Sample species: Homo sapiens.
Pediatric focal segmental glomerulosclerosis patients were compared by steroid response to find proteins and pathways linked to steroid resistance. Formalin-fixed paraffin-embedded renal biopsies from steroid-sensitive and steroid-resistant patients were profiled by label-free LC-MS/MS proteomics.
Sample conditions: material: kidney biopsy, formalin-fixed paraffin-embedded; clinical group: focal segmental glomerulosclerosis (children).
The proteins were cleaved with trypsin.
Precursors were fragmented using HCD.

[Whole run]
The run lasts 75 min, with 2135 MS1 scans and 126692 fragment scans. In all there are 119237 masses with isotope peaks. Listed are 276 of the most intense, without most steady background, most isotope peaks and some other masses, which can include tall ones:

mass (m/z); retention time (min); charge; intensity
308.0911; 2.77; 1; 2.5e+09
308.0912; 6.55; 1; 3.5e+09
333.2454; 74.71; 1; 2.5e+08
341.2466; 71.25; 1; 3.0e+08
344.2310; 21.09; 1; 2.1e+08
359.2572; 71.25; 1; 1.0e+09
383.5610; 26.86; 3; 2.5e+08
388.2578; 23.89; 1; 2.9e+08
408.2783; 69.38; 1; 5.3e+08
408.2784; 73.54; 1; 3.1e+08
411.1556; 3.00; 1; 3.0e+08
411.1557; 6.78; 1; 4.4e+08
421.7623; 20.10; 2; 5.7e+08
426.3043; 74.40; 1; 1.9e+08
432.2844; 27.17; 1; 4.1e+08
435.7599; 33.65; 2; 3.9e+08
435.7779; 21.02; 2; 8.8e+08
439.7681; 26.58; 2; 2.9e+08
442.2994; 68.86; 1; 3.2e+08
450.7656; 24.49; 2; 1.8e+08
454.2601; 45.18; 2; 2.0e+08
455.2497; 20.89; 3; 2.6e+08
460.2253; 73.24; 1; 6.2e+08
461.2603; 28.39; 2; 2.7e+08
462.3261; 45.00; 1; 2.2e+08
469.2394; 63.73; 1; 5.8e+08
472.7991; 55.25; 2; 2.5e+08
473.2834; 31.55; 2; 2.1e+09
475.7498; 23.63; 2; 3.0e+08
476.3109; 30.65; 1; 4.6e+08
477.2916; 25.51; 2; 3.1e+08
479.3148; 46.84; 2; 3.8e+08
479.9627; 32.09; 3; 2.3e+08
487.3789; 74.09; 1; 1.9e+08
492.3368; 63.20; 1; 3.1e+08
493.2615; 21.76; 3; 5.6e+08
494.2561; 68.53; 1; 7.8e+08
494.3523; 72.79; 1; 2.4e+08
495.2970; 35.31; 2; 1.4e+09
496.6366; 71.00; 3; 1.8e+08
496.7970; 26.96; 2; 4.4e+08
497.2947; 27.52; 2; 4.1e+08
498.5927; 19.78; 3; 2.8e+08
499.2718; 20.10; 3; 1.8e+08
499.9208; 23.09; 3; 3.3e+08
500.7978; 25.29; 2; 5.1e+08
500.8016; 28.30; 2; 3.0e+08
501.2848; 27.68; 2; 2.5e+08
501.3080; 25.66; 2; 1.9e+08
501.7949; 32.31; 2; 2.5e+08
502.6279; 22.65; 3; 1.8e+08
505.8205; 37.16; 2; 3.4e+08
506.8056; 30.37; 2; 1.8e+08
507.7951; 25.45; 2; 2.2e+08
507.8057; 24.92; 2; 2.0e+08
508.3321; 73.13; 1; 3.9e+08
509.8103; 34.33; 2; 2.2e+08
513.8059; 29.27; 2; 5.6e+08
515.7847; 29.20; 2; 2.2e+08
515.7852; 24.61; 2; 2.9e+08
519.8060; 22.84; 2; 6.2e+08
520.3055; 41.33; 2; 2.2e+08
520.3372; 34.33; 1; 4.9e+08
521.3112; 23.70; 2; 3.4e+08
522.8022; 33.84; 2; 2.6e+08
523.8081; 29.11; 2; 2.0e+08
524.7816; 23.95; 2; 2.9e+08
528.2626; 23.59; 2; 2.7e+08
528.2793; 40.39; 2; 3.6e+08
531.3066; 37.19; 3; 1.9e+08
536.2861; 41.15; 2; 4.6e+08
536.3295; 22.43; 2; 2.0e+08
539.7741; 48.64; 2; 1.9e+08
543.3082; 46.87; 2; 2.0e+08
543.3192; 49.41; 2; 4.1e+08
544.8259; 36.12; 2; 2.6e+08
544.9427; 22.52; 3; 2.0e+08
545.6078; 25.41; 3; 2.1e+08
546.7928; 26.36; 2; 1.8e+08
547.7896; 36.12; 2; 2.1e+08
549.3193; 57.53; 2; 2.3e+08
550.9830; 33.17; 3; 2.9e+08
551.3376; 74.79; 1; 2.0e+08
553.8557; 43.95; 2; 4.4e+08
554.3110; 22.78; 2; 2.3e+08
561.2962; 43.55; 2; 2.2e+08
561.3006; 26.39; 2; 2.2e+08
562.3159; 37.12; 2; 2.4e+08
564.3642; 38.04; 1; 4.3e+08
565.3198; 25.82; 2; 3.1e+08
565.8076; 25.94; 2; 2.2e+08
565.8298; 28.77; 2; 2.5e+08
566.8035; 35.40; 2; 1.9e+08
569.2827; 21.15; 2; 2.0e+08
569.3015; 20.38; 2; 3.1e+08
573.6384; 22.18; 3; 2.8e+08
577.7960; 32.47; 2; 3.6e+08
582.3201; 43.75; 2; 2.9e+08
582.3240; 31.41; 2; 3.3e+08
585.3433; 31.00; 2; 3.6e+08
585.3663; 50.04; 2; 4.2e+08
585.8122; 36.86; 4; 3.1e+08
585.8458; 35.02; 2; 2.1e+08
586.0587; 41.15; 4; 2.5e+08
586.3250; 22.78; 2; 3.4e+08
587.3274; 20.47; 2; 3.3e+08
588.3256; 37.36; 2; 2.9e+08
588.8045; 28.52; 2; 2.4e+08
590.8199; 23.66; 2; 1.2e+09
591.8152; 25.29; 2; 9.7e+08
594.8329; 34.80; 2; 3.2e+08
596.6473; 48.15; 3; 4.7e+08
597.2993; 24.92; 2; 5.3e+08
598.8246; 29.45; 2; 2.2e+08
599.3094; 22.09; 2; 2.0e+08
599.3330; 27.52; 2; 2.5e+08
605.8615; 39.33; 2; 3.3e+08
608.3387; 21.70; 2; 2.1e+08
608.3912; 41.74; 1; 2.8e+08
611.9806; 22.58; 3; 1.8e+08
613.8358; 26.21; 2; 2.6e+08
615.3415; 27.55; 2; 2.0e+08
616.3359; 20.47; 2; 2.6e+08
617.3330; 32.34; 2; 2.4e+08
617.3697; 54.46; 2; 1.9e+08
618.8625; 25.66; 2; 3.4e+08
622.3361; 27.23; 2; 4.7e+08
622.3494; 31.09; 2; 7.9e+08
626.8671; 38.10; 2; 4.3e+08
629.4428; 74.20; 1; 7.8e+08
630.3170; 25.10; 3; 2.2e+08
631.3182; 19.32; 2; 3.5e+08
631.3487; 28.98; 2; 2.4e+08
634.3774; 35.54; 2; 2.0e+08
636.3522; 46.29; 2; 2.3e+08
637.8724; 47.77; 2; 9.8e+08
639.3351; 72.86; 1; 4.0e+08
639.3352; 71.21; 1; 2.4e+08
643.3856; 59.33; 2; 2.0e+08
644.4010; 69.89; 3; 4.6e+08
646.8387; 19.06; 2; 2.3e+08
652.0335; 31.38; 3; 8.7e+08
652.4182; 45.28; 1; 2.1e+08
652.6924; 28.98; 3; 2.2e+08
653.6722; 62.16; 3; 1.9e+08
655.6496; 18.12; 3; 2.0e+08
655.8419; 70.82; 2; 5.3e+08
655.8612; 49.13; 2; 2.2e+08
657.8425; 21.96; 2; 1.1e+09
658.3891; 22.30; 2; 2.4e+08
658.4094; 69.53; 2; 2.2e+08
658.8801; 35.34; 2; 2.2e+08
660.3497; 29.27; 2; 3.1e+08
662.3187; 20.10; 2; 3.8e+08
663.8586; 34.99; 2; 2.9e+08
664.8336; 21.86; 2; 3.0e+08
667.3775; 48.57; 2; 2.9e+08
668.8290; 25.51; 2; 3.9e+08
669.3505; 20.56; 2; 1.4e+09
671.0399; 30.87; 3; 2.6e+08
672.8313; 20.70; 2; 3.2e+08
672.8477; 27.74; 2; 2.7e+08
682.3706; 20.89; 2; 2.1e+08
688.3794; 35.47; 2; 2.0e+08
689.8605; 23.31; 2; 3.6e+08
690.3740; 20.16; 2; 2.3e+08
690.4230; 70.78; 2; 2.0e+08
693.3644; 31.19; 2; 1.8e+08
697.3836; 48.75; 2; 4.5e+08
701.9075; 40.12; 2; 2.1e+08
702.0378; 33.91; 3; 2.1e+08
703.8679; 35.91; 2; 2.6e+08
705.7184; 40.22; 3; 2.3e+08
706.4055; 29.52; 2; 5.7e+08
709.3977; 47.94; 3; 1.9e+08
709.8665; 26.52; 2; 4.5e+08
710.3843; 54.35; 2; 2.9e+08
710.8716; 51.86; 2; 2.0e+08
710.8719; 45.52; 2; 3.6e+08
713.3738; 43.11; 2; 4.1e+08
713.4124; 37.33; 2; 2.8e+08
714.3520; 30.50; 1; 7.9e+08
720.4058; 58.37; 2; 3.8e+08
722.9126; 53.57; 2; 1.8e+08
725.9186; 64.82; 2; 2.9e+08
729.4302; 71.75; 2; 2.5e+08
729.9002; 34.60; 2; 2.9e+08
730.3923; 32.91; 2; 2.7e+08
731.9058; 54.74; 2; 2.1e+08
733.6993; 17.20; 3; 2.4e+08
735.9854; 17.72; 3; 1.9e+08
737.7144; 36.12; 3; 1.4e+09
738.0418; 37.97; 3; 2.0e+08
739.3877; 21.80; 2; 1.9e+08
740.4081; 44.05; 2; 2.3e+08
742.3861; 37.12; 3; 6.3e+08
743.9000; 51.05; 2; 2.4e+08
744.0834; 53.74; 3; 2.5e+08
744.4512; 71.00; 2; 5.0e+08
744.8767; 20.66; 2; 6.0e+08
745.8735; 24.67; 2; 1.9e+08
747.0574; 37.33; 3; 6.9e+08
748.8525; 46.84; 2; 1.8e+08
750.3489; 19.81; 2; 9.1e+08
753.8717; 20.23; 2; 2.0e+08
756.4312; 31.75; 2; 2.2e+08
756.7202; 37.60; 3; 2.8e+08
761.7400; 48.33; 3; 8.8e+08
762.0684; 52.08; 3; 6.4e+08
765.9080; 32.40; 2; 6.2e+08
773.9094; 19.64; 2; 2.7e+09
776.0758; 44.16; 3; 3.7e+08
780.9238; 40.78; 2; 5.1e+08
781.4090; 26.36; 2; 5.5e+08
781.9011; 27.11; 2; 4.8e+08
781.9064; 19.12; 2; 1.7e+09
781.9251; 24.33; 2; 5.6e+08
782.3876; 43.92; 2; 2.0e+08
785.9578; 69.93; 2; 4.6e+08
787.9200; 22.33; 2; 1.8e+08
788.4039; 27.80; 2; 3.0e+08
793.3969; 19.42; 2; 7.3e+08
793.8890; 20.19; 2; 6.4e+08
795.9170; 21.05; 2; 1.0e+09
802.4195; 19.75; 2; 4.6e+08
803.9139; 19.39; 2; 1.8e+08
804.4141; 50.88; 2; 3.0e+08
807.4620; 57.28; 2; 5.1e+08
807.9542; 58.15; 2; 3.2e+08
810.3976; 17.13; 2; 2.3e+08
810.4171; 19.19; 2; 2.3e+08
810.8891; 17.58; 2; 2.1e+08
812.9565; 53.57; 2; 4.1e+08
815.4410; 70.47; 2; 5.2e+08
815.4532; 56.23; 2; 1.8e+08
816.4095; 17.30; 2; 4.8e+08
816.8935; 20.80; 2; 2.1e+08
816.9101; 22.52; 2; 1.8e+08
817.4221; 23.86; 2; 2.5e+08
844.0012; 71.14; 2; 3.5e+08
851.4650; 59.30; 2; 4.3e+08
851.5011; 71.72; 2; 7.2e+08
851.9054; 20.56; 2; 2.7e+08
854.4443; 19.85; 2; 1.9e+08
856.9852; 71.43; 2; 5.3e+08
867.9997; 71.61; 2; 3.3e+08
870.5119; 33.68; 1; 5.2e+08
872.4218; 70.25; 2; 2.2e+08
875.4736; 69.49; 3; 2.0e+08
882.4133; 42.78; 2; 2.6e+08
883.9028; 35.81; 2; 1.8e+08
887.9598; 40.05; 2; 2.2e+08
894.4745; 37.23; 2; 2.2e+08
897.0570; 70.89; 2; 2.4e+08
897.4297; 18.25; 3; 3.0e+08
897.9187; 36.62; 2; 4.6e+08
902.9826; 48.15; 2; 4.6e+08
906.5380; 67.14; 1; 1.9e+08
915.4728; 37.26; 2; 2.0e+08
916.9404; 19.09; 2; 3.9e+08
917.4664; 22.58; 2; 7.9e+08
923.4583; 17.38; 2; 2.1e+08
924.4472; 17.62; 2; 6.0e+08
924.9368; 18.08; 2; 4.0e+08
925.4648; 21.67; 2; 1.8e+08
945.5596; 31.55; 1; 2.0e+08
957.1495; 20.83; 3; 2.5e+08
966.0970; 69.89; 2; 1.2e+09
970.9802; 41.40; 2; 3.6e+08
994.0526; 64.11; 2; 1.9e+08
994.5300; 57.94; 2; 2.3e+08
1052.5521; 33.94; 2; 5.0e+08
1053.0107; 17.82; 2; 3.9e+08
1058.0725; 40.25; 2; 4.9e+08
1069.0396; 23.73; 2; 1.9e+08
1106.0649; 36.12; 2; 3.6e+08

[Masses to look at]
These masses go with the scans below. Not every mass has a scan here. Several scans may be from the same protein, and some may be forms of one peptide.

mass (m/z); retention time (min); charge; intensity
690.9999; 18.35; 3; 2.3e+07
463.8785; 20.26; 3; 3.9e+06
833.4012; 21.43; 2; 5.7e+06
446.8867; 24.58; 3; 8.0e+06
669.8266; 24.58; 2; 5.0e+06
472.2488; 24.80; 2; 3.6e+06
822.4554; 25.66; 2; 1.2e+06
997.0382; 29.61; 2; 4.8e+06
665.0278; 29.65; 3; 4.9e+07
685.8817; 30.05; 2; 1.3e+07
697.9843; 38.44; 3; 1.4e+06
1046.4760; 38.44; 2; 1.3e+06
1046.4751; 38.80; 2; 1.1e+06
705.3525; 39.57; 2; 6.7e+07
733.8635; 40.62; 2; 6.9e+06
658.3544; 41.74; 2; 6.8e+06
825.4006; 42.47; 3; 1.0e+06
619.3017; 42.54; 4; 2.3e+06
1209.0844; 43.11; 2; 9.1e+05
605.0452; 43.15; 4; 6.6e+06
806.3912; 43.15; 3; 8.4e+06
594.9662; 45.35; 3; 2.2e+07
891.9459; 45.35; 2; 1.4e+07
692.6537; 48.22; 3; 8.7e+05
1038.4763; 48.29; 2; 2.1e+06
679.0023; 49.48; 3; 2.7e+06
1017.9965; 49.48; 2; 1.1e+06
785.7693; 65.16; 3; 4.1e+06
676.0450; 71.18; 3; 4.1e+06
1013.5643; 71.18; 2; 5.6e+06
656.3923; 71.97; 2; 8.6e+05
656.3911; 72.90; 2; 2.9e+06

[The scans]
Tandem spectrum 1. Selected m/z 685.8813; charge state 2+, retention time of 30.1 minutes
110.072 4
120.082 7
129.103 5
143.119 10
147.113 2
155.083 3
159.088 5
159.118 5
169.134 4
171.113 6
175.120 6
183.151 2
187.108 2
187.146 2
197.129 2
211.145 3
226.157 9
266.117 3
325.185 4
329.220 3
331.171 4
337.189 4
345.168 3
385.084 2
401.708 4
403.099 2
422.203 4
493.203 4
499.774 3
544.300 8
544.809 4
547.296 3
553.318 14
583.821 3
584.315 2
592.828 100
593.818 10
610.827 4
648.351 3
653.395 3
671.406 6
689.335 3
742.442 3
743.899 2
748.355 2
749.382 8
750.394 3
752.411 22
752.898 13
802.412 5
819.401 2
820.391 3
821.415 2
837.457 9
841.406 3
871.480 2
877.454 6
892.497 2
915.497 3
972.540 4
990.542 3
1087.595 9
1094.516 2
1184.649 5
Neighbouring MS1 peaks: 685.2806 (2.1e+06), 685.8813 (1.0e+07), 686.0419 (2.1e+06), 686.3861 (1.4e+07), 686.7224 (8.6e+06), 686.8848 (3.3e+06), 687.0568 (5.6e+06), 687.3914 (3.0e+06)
Ion assignments:
592.828,y11(2+)
1087.595,y10
544.300,y10(2+)
120.082,Imm-F
175.120,y1
877.454,y8
1184.649,y11
169.134,internal VP-CO
972.540,y9-H2O
990.542,y9
648.351,y6
155.083,internal GP
211.145,internal PL
583.821,y11-H2O(2+)
547.296,y5
183.151,internal PL-CO
584.315,y11-NH3(2+)
197.129,internal VP
187.108,b2
Shortlist:
  SVPPLQTTGPFAR, 0.99

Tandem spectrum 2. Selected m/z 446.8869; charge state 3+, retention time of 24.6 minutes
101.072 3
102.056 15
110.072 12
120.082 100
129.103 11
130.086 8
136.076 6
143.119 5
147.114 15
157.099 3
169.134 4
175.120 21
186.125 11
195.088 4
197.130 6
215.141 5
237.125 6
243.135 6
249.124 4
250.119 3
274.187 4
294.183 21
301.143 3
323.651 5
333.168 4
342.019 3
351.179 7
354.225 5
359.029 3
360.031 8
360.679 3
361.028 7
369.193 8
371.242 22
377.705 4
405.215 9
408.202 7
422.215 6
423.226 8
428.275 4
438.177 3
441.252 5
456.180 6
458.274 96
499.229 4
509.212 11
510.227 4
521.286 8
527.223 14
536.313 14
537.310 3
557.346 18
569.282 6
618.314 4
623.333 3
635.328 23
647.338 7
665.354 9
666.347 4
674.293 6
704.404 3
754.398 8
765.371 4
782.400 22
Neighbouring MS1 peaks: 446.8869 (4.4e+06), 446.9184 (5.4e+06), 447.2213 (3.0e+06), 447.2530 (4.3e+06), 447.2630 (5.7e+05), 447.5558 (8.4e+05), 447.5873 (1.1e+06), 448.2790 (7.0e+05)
Ion assignments:
120.082,Imm-F
294.183,y2
102.056,Imm-E
147.114,y1
527.223,b6
536.313,y4
110.072,Imm-H
129.103,y1-H2O
509.212,b6-H2O
405.215,y3-H2O
665.354,y5
423.226,y3
130.086,y1-NH3
647.338,y5-H2O
674.293,b7
499.229,a6
438.177,b5-H2O
Shortlist:
  SSHGSAFELEFK, 0.99
Likely also present: NVHGINFVSPVR, 3+, precursor 446.92. Ions: y1 175.120, y2 274.187, b3 351.179, y3 371.242, b4 408.202, y4 458.274, b5 521.286, y5 557.346, b6 635.328, b7 782.400

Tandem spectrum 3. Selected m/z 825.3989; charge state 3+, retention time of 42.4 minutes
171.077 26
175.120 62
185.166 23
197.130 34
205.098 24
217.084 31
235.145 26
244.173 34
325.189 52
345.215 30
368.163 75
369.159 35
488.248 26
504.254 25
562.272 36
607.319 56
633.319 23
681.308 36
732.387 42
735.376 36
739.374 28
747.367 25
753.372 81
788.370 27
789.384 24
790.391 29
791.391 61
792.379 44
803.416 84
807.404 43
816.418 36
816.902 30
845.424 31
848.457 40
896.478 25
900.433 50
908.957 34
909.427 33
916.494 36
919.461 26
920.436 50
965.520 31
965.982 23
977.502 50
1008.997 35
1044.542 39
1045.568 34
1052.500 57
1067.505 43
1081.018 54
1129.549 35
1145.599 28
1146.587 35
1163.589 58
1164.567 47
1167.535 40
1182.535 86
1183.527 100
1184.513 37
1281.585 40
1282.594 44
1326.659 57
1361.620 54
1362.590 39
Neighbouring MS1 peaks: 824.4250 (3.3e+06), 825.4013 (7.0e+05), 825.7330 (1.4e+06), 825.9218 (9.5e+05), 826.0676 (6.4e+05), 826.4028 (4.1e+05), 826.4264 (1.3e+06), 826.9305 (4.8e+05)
Ion assignments:
753.372,y19(3+)
175.120,y1
1052.500,y8
1081.018,y18(2+)
900.433,y14-NH3(2+)
1167.535,y9
562.272,y4
681.308,y10(2+)
1129.549,y19(2+)
1008.997,y16(2+)
217.084,b2
790.391,y6
788.370,y12(2+)
Shortlist:
  TDPGSSIQLTIH(+57.02)DFDVEYHSR, 0.35
  something unlisted, 0.65

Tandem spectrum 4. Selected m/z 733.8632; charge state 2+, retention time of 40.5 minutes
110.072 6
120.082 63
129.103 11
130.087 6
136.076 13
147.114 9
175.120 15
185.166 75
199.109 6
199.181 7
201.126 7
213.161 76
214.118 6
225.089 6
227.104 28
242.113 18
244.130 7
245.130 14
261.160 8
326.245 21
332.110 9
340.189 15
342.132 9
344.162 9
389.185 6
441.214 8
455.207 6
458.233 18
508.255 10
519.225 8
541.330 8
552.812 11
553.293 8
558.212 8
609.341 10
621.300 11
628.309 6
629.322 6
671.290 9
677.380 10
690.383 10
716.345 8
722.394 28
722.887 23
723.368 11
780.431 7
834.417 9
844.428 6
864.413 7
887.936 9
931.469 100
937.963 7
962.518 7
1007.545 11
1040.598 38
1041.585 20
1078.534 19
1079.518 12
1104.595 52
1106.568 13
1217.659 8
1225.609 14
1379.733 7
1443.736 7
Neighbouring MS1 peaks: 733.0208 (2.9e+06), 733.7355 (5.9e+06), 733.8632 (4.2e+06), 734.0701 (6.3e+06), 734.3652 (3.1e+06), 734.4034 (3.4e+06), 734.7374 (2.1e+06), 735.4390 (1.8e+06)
Ion assignments:
931.469,y8
120.082,Imm-F
1078.534,y9
458.233,y4
242.113,b2
175.120,y1
1225.609,y10
136.076,Imm-Y
621.300,y5
834.417,y7
344.162,y3-NH3
441.214,y4-NH3
628.309,internal PNVYPG
389.185,b3
214.118,a2
Shortlist:
  (+57.02)-SPFFPNVYPGER, 0.45
  something unlisted, 0.55

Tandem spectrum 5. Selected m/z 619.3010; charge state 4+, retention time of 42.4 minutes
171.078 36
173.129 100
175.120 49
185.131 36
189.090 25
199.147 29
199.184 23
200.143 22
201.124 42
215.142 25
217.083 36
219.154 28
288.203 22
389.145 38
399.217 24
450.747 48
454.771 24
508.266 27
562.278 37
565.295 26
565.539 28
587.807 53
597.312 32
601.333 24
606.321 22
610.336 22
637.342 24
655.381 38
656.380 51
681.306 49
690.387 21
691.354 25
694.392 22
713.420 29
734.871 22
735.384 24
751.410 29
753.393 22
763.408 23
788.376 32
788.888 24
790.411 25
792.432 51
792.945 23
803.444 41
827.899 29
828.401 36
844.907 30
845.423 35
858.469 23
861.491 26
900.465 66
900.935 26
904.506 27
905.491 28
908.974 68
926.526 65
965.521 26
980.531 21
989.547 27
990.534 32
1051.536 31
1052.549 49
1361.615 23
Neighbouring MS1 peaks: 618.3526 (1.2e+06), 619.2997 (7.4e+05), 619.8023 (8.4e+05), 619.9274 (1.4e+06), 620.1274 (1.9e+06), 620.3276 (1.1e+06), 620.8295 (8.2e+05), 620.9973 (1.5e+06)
Ion assignments:
681.306,y10(2+)
175.120,y1
562.278,y4
217.083,b2
788.376,y12(2+)
844.907,y13(2+)
189.090,a2
399.217,y3
1361.615,y10
Shortlist:
  TDPGSSIQLTIH(+57.02)DFDVEYHSR, 0.30
  something unlisted, 0.70

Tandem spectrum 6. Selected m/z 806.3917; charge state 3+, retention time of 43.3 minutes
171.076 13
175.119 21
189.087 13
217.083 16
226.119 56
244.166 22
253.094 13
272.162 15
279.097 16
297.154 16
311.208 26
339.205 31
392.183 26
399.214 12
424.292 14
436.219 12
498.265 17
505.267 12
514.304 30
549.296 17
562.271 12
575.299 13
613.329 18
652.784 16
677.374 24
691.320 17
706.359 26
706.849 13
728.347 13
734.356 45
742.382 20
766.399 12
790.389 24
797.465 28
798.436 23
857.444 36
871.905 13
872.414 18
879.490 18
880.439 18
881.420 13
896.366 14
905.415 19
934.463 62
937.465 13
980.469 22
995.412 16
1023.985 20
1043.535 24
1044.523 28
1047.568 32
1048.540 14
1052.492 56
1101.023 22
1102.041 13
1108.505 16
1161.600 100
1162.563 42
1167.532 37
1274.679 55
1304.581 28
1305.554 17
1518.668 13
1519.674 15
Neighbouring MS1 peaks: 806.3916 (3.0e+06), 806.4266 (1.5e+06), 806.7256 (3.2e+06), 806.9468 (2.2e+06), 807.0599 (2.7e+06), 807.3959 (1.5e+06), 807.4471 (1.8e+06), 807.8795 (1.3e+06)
Ion assignments:
1052.492,y8
1304.581,y10
392.183,internal VEY
790.389,y6
1101.023,y19(2+)
980.469,y16(2+)
175.119,y1
1023.985,y17(2+)
905.415,y7
880.439,y14(2+)
872.414,y14-NH3(2+) isotope
691.320,y5
217.083,b2
652.784,y10(2+)
1519.674,y12 isotope
871.905,y14-NH3(2+)
189.087,a2
1518.668,y12
881.420,b9-H2O
399.214,y3
562.271,y4
Shortlist:
  TDPGSSIQLTIHDFDVEYHSR, 0.99

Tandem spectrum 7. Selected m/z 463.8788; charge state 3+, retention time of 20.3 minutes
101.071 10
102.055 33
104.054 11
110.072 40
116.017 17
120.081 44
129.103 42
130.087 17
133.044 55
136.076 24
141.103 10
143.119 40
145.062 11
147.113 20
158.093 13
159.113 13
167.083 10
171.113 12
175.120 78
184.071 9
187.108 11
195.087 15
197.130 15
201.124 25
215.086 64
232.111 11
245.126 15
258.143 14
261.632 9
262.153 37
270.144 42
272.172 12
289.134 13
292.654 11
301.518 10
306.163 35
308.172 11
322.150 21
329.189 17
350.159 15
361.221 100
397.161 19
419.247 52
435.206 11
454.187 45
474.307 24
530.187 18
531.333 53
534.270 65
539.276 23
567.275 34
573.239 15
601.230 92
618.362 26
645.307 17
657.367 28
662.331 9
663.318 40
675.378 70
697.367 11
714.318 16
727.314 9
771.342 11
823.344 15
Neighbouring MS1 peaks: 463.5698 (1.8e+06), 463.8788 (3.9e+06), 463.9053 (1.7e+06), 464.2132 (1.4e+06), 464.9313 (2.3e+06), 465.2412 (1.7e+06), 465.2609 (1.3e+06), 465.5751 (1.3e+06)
Ion assignments:
175.120,y1
534.270,y4
133.044,a1
419.247,y3
454.187,b4
663.318,y5
110.072,Imm-H
306.163,y2
567.275,b5
102.055,Imm-E
539.276,a5
397.161,b3
645.307,y5-H2O
823.344,y6
158.093,y1-NH3
289.134,y2-NH3
232.111,a2
308.172,internal HGI
104.054,Imm-M
727.314,b6
Shortlist:
  C(+57.02)VHGIC(+57.02)EDLMR, 0.99

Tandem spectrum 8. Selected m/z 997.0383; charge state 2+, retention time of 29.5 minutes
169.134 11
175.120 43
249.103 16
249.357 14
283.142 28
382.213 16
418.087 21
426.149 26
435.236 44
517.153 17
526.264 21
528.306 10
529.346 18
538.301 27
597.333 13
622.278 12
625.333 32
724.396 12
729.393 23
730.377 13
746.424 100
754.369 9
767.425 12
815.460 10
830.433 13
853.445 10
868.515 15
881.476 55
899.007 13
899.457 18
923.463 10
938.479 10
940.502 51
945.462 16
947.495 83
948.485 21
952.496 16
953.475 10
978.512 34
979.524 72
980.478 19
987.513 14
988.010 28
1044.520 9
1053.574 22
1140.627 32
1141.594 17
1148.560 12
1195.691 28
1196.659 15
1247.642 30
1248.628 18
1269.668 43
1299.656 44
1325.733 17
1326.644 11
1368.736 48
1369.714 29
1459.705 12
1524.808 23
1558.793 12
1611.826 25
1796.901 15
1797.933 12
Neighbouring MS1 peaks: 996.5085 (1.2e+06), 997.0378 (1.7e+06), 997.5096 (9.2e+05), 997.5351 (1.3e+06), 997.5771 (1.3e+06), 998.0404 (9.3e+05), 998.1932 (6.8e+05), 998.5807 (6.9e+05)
Ion assignments:
746.424,y6
947.495,y18(2+)
940.502,y8
1368.736,y12
435.236,y3
175.120,y1
1269.668,y11
1140.627,y10
625.333,b7
1247.642,b13
988.010,precursor-H2O(2+)
283.142,internal PGQ
1611.826,y15
729.393,y6-NH3
1524.808,y14
1053.574,b11
526.264,b6
382.213,b4
1796.901,y17
724.396,b8
169.134,a2
853.445,b9
938.479,y18-H2O(2+)
923.463,b10-NH3
Shortlist:
  VPGQSGVVESIGHPTLPYR, 0.99

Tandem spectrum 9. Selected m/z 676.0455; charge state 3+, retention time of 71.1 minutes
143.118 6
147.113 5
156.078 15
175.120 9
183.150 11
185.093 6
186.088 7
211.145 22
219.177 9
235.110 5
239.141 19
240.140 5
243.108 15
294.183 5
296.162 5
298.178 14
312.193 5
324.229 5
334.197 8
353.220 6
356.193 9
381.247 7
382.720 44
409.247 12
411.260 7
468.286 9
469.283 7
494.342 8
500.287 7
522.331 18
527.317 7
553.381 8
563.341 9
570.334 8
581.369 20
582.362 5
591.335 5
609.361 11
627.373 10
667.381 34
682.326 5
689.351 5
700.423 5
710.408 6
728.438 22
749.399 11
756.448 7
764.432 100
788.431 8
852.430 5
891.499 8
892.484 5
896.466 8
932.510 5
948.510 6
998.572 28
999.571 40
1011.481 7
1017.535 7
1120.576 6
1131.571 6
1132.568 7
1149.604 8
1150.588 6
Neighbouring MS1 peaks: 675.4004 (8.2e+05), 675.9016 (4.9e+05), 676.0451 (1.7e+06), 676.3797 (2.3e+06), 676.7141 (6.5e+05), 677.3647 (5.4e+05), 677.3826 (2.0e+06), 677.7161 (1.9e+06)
Ion assignments:
764.432,y7
382.720,y7(2+)
667.381,y6
211.145,internal PL
728.438,b7
581.369,b6
522.331,internal PPTII
243.108,y2
156.078,y1
298.178,b3
409.247,internal LPPT
183.150,internal PL-CO
609.361,internal PPTIIS
468.286,b5
356.193,y3
334.197,y6(2+)
891.499,b8
1149.604,b11
570.334,y5
1017.535,b10-H2O
1132.568,b11-NH3
411.260,b4
469.283,y4
948.510,b9
185.093,b2
1131.571,b11-H2O
294.183,internal PTI-H2O
324.229,internal PLL
296.162,internal PPT
312.193,internal PTI
Shortlist:
  SPLLGIFYGSNLPPTIISH, 0.99

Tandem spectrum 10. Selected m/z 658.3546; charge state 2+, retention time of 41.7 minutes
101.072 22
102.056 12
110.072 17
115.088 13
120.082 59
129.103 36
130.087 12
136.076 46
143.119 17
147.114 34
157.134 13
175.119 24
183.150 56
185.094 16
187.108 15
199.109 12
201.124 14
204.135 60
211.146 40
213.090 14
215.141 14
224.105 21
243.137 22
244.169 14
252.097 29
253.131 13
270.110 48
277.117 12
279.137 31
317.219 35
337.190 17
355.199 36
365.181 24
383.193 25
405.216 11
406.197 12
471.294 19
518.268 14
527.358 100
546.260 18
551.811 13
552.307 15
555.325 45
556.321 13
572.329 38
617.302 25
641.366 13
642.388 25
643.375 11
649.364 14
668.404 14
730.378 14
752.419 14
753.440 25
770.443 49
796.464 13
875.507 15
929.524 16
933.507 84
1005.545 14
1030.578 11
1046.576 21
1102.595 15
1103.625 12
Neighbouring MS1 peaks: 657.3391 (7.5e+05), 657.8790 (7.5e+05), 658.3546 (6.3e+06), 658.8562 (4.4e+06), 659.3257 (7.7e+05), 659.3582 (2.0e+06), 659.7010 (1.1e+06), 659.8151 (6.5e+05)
Ion assignments:
527.358,y5
933.507,y8
204.135,y2
183.150,internal PL-CO
770.443,y7
270.110,b3
136.076,Imm-Y
211.146,internal PL
572.329,y10(2+)
129.103,y1-H2O
355.199,a4
317.219,y3
147.114,y1
252.097,b3-H2O
642.388,y6
383.193,b4
365.181,b4-H2O
101.072,Imm-Q
546.260,b5
185.094,internal DP-CO
187.108,y2-NH3
213.090,internal DP
130.087,y1-NH3
405.216,internal LYQ
Shortlist:
  DGPLYQDPLLGK, 0.99

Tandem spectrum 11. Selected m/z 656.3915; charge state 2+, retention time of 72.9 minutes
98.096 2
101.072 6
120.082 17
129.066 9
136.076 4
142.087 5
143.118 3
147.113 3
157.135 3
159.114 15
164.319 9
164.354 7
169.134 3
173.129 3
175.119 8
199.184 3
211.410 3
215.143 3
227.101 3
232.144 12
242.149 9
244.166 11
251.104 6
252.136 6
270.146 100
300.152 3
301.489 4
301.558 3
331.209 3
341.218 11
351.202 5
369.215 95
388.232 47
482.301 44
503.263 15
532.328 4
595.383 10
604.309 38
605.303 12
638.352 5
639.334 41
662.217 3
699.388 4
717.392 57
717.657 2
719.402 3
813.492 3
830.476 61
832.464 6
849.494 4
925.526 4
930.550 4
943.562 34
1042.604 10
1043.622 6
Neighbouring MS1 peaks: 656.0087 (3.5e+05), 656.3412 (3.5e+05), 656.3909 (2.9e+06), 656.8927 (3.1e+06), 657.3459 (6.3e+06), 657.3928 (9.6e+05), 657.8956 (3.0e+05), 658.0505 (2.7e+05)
Ion assignments:
270.146,b2
369.215,b3
830.476,y8
717.392,y7
388.232,y4
482.301,b4
604.309,y6
943.562,y9
503.263,y5
232.144,y2
341.218,a3
595.383,b5
242.149,a2
175.119,y1
252.136,b2-H2O
101.072,Imm-Q
142.087,b1
351.202,b3-H2O
699.388,y7-H2O
331.209,y3
Shortlist:
  (+27.99)-LQVLLLTDGVGR, 0.90

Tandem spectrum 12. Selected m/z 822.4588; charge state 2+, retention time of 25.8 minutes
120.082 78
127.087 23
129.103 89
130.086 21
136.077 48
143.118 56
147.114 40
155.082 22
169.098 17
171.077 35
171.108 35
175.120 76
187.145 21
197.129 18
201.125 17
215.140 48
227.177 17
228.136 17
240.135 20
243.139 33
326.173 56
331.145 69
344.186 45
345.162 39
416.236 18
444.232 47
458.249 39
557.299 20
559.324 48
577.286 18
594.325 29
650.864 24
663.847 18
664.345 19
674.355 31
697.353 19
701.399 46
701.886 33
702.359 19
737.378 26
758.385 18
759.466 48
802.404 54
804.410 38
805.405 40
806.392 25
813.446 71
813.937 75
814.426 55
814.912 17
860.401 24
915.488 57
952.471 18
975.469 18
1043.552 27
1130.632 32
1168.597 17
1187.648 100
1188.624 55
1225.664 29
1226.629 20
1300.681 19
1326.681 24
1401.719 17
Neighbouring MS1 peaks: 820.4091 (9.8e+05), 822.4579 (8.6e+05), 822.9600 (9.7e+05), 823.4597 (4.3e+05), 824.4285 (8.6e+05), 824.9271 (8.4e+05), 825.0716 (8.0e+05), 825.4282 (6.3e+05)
Ion assignments:
1187.648,y11
175.120,y1
813.937,precursor-NH3(2+)
813.446,precursor-H2O(2+)
915.488,y8
326.173,b3-H2O
802.404,y7
215.140,a2
559.324,y5
701.399,y13(2+)
344.186,b3
458.249,y8(2+)
243.139,b2
1130.632,y10
674.355,y6
594.325,y11(2+)
650.864,y12(2+)
557.299,y10-NH3(2+)
Shortlist:
  ELTIGSKLQDAEIAR, 0.99

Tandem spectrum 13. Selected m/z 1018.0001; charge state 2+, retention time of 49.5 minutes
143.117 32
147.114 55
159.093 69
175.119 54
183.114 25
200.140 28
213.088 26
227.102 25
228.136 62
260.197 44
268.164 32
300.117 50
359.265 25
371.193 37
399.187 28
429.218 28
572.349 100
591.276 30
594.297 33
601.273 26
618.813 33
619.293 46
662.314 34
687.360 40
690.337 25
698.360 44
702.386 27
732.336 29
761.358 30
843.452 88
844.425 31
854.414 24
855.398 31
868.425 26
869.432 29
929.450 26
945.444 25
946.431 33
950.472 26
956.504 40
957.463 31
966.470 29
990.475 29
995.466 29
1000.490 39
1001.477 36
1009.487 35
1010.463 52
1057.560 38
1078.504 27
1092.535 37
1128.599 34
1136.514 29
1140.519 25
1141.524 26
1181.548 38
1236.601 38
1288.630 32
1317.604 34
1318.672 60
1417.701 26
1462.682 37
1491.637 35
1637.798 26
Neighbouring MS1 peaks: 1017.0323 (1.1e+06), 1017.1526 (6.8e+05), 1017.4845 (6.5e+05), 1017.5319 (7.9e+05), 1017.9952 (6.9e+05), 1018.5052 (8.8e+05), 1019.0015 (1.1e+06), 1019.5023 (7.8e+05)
Ion assignments:
159.093,Imm-W
147.114,y1
300.117,b3
260.197,y2
371.193,a4
1009.487,precursor-NH3(2+)
855.398,b8
966.470,y7
399.187,b4
868.425,y14(2+)
601.273,b6-H2O
359.265,y3
Shortlist:
  SPDVGYVHDVNC(+57.02)FWVIK, 0.90

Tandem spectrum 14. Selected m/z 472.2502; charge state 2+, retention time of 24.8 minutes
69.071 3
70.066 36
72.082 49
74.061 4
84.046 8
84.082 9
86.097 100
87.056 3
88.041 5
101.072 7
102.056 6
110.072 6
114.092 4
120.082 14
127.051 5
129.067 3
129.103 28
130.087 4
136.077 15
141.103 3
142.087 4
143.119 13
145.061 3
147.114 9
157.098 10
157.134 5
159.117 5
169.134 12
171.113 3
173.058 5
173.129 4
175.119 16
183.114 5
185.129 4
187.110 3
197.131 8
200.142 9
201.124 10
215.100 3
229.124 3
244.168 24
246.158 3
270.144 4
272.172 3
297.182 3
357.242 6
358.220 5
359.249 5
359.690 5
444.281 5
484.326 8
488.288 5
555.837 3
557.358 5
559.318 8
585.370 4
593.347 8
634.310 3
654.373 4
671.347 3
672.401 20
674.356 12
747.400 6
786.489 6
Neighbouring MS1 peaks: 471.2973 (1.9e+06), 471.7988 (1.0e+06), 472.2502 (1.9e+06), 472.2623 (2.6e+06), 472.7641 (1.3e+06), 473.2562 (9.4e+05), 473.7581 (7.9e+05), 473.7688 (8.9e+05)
Compared with scan 12, this peptide measures about 700.42 Da lighter. The peaks in common include scan 12's y1, y5 and y6.
Ion assignments:
86.097,Imm-L/I
175.119,y1
674.356,y6
84.046,Imm-E-H2O
559.318,y5
101.072,Imm-Q
102.056,Imm-E
88.041,Imm-D
359.249,y3
488.288,y4
142.087,b1
270.144,b2
114.092,a1
246.158,y2
Shortlist:
  (+27.99)-LQDAEIAR, 0.75
  something unlisted, 0.25

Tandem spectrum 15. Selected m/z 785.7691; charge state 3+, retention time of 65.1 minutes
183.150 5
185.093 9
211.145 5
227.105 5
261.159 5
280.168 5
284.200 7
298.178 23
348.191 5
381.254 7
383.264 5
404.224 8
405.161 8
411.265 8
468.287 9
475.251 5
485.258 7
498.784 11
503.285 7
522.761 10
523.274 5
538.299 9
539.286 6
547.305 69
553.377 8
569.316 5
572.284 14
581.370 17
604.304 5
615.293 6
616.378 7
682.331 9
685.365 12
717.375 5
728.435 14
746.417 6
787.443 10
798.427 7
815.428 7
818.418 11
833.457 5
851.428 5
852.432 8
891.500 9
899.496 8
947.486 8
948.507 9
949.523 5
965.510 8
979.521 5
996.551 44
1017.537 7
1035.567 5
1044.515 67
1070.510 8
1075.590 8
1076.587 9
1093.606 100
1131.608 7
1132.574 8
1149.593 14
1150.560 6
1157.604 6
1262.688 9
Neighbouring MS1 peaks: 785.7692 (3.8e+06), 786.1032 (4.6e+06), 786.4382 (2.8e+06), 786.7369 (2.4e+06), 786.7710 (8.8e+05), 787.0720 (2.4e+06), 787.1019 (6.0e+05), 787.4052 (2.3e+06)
Relative to scan 9, the neutral mass is about 329.17 Da heavier. Recurring here: that scan's b3, b4, b5, b6, b7, b8, b9 and b11. Shifted by that mass: that scan's y1 to 485.258 (y4 here), y2 to 572.284 (y5 here), y3 to 685.365 (y6 here), y5 to 899.496 (y8 here), y6 to 996.551 (y9 here).
Ion assignments:
1093.606,y10
547.305,y10(2+)
996.551,y9
298.178,b3
581.370,b6
572.284,y5
728.435,b7
1149.593,b11
685.365,y6
498.784,y9(2+)
185.093,b2
891.500,b8
538.299,y10-H2O(2+)
468.287,b5
948.507,b9
1262.688,b12
1076.587,y10-NH3
1075.590,y10-H2O
1132.574,b11-NH3
899.496,y8
553.377,a6
411.265,b4
1131.608,b11-H2O
1017.537,b10-H2O
284.200,internal LLG
381.254,internal PLLG
485.258,y4
979.521,y9-NH3
211.145,internal PL
348.191,y3
280.168,b3-H2O
261.159,y2
383.264,a4
183.150,internal PL-CO
1035.567,b10
Shortlist:
  SPLLGIFYGSNLPPTIISHSNK, 0.98

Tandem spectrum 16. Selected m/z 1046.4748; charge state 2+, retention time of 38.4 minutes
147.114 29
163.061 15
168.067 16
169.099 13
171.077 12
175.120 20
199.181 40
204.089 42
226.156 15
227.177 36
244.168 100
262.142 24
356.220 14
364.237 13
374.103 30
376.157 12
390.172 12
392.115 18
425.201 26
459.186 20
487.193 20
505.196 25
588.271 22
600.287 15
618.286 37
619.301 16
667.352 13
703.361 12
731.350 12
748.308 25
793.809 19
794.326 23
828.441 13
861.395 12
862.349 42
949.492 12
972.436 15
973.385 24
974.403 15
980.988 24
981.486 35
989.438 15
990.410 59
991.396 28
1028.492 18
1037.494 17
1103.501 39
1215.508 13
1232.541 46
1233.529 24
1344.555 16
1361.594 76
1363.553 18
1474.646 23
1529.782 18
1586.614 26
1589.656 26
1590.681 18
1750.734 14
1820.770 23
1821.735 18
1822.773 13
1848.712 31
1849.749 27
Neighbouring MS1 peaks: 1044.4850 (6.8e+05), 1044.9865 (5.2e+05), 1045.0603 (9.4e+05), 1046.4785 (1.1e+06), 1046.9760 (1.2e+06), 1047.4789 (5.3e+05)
Ion assignments:
1361.594,y10
990.410,y7
1232.541,y9
862.349,y6
199.181,a2
1103.501,y8
618.286,b5
227.177,b2
1848.712,y14-NH3
374.103,internal EM(+15.99)D-H2O
147.114,y1
1589.656,y12
425.201,y3
748.308,y5
973.385,y7-NH3
262.142,y2
1474.646,y11
588.271,y4
392.115,internal EM(+15.99)D
1344.555,y10-NH3
989.438,b8
356.220,b3
1215.508,y9-NH3
376.157,internal M(+15.99)DI
390.172,internal LEM(+15.99)
731.350,b6
Shortlist:
  ILEM(+15.99)DIEEIQNC(+57.02)YYDK, 0.99

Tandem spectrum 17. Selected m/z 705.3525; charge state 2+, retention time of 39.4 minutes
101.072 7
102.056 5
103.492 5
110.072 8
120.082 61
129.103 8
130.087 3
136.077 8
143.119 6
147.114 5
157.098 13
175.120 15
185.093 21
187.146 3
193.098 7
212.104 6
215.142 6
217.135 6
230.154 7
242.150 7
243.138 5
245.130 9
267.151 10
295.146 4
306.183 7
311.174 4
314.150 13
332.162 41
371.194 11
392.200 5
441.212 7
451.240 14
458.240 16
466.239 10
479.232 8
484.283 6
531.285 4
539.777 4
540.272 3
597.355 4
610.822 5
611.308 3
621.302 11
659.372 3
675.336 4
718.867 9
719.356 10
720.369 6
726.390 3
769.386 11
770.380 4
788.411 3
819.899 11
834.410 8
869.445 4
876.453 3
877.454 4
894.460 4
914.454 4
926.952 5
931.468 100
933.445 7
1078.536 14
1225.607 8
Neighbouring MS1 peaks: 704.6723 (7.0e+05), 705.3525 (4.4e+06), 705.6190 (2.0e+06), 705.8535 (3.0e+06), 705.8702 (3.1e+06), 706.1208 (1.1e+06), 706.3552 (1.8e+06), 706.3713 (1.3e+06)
Ion assignments:
931.468,y8
120.082,Imm-F
332.162,b3
185.093,b2
458.240,y4
175.120,y1
1078.536,y9
451.240,a4
314.150,b3-H2O
157.098,a2
621.302,y5
267.151,internal FF-CO
466.239,y8(2+)
245.130,internal PF
834.410,y7
1225.607,y10
479.232,b4
136.077,Imm-Y
441.212,y4-NH3
720.369,y6
217.135,internal PF-CO
212.104,internal PN
392.200,internal PFF
102.056,Imm-E
311.174,internal PNV
539.777,y9(2+)
295.146,internal FF
Shortlist:
  SPFFPNVYPGER, 0.99

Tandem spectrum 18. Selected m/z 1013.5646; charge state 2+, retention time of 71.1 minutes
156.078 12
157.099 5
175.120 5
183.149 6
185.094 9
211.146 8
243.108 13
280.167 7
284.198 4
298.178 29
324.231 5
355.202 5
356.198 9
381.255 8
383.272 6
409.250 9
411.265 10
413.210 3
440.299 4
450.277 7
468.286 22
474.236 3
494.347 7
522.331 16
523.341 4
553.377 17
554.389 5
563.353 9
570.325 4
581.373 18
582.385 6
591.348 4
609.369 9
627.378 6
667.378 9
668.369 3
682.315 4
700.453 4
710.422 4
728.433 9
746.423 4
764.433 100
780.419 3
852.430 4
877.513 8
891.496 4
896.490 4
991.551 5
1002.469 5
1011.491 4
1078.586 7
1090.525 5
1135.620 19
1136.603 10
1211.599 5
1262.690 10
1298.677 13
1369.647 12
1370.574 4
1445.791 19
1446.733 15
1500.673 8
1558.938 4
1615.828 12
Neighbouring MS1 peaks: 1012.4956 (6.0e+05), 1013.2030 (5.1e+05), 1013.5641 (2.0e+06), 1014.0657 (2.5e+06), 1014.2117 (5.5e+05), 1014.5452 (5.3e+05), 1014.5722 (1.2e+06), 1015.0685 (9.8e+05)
Same neutral mass as scan 9, at another charge and at about the same time. The peaks in common include that scan's b7, b8, y1, y2, y3, y5, y6 and y7.
Ion assignments:
764.433,y7
298.178,b3
468.286,b5
1135.620,y11
581.373,b6
553.377,a6
522.331,internal PPTII
243.108,y2
1298.677,y12
156.078,y1
1615.828,y15
411.265,b4
1262.690,b12
667.378,y6
356.198,y3
728.433,b7
563.353,b6-H2O
185.094,b2
877.513,y8
211.146,internal PL
1078.586,y10
280.167,b3-H2O
450.277,b5-H2O
183.149,internal PL-CO
324.231,internal PLL
157.099,a2
991.551,y9
746.423,y7-H2O
710.422,b7-H2O
891.496,b8
570.325,y5
284.198,internal LLG
Shortlist:
  SPLLGIFYGSNLPPTIISH, 0.99

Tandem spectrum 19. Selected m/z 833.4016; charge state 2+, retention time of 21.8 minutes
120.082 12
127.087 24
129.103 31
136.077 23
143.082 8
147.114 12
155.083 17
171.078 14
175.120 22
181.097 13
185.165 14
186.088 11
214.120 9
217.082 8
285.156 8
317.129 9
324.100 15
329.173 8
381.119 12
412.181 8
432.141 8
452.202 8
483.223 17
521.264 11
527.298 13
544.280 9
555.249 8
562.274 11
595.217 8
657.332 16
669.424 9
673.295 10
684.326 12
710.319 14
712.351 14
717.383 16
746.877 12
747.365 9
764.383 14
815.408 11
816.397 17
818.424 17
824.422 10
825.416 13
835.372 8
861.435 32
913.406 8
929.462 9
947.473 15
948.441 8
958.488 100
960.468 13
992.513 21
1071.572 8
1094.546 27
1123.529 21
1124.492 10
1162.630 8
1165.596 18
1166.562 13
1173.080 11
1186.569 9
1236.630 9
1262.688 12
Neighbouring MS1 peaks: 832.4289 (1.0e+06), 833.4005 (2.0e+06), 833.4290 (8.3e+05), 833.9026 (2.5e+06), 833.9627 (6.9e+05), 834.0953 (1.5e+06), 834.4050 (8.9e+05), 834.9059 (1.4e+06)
Ion assignments:
958.488,y10
861.435,y9
129.103,y1-H2O
136.077,Imm-Y
324.100,b2
764.383,y8
381.119,b3
147.114,y1
317.129,internal C(+57.02)GV
747.365,y8-NH3
595.217,b5
1071.572,y11
Shortlist:
  YC(+57.02)GVDLPPPGSTTSSK, 0.90

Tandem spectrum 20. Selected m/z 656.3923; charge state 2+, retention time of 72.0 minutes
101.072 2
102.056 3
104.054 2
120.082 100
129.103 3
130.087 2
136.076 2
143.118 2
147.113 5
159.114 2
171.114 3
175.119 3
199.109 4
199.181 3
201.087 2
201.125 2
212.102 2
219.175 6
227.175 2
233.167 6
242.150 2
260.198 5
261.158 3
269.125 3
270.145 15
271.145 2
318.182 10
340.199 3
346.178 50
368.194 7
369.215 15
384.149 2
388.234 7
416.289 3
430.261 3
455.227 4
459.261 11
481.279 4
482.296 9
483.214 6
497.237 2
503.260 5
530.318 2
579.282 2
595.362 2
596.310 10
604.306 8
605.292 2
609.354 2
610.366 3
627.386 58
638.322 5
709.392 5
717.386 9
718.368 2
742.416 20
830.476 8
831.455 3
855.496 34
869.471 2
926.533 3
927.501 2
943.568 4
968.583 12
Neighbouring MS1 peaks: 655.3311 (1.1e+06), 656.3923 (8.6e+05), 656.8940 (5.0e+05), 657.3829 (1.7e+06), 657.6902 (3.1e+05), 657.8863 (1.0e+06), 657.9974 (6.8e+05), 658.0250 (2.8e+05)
Same precursor as scan 11. The peaks in common include scan 11's b4, y1, y4, y5, y6, y7, y8 and y9.
Ion assignments:
270.145,b2
369.215,b3
482.296,b4
717.386,y7
604.306,y6
830.476,y8
388.234,y4
503.260,y5
943.568,y9
926.533,y9-NH3
175.119,y1
242.150,a2
101.072,Imm-Q
Shortlist:
  (+27.99)-LQVLLLTDGVGR, 0.90

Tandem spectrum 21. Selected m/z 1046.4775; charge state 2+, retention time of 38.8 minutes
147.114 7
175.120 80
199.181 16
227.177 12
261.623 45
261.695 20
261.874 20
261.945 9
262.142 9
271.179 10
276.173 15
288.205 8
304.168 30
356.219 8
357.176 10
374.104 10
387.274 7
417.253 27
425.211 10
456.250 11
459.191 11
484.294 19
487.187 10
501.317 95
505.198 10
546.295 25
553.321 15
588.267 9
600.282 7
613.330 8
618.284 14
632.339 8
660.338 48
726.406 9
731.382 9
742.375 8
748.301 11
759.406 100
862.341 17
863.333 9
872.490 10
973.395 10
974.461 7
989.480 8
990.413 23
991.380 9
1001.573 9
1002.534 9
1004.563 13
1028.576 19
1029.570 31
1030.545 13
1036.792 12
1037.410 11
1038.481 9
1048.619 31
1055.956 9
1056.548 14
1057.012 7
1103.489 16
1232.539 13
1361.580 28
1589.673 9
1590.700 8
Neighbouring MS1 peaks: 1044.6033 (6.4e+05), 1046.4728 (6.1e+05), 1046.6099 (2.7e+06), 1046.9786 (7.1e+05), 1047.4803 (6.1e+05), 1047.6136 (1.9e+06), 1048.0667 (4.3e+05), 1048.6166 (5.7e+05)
Same precursor as scan 16 and at about the same time. Recurring here: scan 16's y4, y5, y6, y7, y8, y9, y10 and y12.
Ion assignments:
1361.580,y10
990.413,y7
862.341,y6
1103.489,y8
199.181,a2
618.284,b5
1232.539,y9
227.177,b2
748.301,y5
425.211,y3
973.395,y7-NH3
588.267,y4
1589.673,y12
262.142,y2
731.382,b6
356.219,b3
147.114,y1
600.282,b5-H2O
Shortlist:
  ILEM(+15.99)DIEEIQNC(+57.02)YYDK, 0.99

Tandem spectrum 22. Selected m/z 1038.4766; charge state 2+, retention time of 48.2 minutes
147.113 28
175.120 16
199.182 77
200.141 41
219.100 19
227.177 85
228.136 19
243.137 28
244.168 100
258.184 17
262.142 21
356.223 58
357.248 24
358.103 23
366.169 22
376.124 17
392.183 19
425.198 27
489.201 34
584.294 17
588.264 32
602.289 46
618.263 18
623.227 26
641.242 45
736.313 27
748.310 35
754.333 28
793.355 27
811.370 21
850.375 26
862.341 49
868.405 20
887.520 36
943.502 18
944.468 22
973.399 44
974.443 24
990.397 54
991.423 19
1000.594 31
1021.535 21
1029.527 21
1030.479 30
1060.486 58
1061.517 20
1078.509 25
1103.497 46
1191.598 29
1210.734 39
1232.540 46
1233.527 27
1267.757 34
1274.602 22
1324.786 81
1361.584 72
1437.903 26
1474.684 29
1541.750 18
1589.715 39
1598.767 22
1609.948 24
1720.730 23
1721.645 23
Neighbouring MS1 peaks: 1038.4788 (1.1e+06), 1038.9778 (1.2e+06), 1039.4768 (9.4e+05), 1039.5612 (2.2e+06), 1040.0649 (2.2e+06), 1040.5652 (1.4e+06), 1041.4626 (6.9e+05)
Against scan 16, the neutral mass is about 16.00 Da lighter. Recurring here: scan 16's y3, y4, y5, y6, y7, y8, y9 and y10. Shifted by that mass: scan 16's b5 to 602.289.
Ion assignments:
227.177,b2
199.182,a2
1361.584,y10
356.223,b3
990.397,y7
862.341,y6
1103.497,y8
1232.540,y9
602.289,b5
973.399,y15-NH3(2+)
1589.715,y12
748.310,y5
489.201,internal LEMD
588.264,y4
1474.684,y11
147.113,y1
425.198,y3
1720.730,y13
262.142,y2
Shortlist:
  ILEMDIEEIQNC(+57.02)YYDK, 0.99

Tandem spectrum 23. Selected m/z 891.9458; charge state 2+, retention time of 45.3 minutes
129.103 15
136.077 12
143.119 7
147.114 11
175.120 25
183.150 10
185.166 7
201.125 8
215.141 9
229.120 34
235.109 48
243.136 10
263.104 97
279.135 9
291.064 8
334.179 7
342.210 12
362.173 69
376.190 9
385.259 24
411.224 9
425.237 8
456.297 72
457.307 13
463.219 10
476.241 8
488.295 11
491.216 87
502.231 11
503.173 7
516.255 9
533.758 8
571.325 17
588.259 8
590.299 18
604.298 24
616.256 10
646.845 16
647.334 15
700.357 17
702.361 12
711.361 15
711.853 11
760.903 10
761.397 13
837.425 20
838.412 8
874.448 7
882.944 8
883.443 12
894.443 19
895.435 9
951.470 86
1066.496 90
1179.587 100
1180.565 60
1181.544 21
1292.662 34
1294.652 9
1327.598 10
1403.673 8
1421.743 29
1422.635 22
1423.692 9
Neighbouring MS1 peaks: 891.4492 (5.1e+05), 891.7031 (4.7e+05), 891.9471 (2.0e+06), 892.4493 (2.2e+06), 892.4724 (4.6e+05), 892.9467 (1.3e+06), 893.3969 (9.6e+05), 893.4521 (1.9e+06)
Ion assignments:
1179.587,y11
263.104,b2
1066.496,y10
491.216,b4
951.470,y9
456.297,y4
362.173,b3
235.109,a2
229.120,internal VE
1292.662,y12
175.120,y1
385.259,y3
604.298,b5
837.425,y7
894.443,y8
590.299,y11(2+)
700.357,y6
571.325,y5
646.845,y12(2+)
711.361,y13(2+)
702.361,y13-H2O(2+)
883.443,precursor-NH3(2+)
463.219,a4
760.903,y14(2+)
1327.598,b12
243.136,internal EI
215.141,internal EI-CO
376.190,internal FVE
201.125,internal VE-CO
882.944,precursor-H2O(2+)
533.758,y10(2+)
476.241,y9(2+)
334.179,a3
Shortlist:
  DFVEILDGGHEDAPLR, 0.99

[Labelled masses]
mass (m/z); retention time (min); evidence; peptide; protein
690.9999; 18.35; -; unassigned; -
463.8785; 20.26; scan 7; C(+57.02)VHGIC(+57.02)EDLMR; CUBN
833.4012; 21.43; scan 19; YC(+57.02)GVDLPPPGSTTSSK; CUBN
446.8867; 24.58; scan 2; SSHGSAFELEFK; CUBN
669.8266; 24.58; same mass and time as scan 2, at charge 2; SSHGSAFELEFK; CUBN
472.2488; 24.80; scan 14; (+27.99)-LQDAEIAR (uncertain); S100A6, if the peptide is right
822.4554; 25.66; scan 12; ELTIGSKLQDAEIAR; S100A6
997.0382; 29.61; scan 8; VPGQSGVVESIGHPTLPYR; CUBN
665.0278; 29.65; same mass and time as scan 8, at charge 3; VPGQSGVVESIGHPTLPYR; CUBN
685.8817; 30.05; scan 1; SVPPLQTTGPFAR; CUBN
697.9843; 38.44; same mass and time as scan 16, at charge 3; ILEM(+15.99)DIEEIQNC(+57.02)YYDK; CUBN
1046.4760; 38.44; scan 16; ILEM(+15.99)DIEEIQNC(+57.02)YYDK; CUBN
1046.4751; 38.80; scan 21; ILEM(+15.99)DIEEIQNC(+57.02)YYDK; CUBN
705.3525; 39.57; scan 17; SPFFPNVYPGER; CUBN
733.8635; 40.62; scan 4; (+57.02)-SPFFPNVYPGER (only a guess); CUBN, if the peptide is right
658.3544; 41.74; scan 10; DGPLYQDPLLGK; CUBN
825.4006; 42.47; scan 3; TDPGSSIQLTIH(+57.02)DFDVEYHSR (only a guess); CUBN, if the peptide is right
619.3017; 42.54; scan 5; TDPGSSIQLTIH(+57.02)DFDVEYHSR (only a guess); CUBN, if the peptide is right
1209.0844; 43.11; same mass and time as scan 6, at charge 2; TDPGSSIQLTIHDFDVEYHSR; CUBN
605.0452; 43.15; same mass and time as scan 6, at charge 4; TDPGSSIQLTIHDFDVEYHSR; CUBN
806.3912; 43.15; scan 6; TDPGSSIQLTIHDFDVEYHSR; CUBN
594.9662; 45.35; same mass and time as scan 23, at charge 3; DFVEILDGGHEDAPLR; CUBN
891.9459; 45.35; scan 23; DFVEILDGGHEDAPLR; CUBN
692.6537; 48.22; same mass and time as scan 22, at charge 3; ILEMDIEEIQNC(+57.02)YYDK; CUBN
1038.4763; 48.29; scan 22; ILEMDIEEIQNC(+57.02)YYDK; CUBN
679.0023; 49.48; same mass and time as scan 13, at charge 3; SPDVGYVHDVNC(+57.02)FWVIK; CUBN
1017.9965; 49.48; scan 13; SPDVGYVHDVNC(+57.02)FWVIK; CUBN
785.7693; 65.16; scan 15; SPLLGIFYGSNLPPTIISHSNK; CUBN
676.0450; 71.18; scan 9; SPLLGIFYGSNLPPTIISH; CUBN
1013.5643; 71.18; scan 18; SPLLGIFYGSNLPPTIISH; CUBN
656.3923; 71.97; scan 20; (+27.99)-LQVLLLTDGVGR; CUBN
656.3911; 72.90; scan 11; (+27.99)-LQVLLLTDGVGR; CUBN

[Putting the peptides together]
- Scans 1, 2, 6, 7, 8, 9, 10, 11, 13, 15, 16, 17, 18, 19, 20, 21, 22 and 23: 14 peptides of Cubilin (CUBN, O60494). These scans cover residues 225-235, 489-505, 652-663, 669-681, 829-840, 1117-1138, 1197-1208, 1350-1377, 1423-1443, 1678-1693, 1894-1909 and 2340-2358 of its 3623 residues. Scans 3, 4 and 5 may belong here too.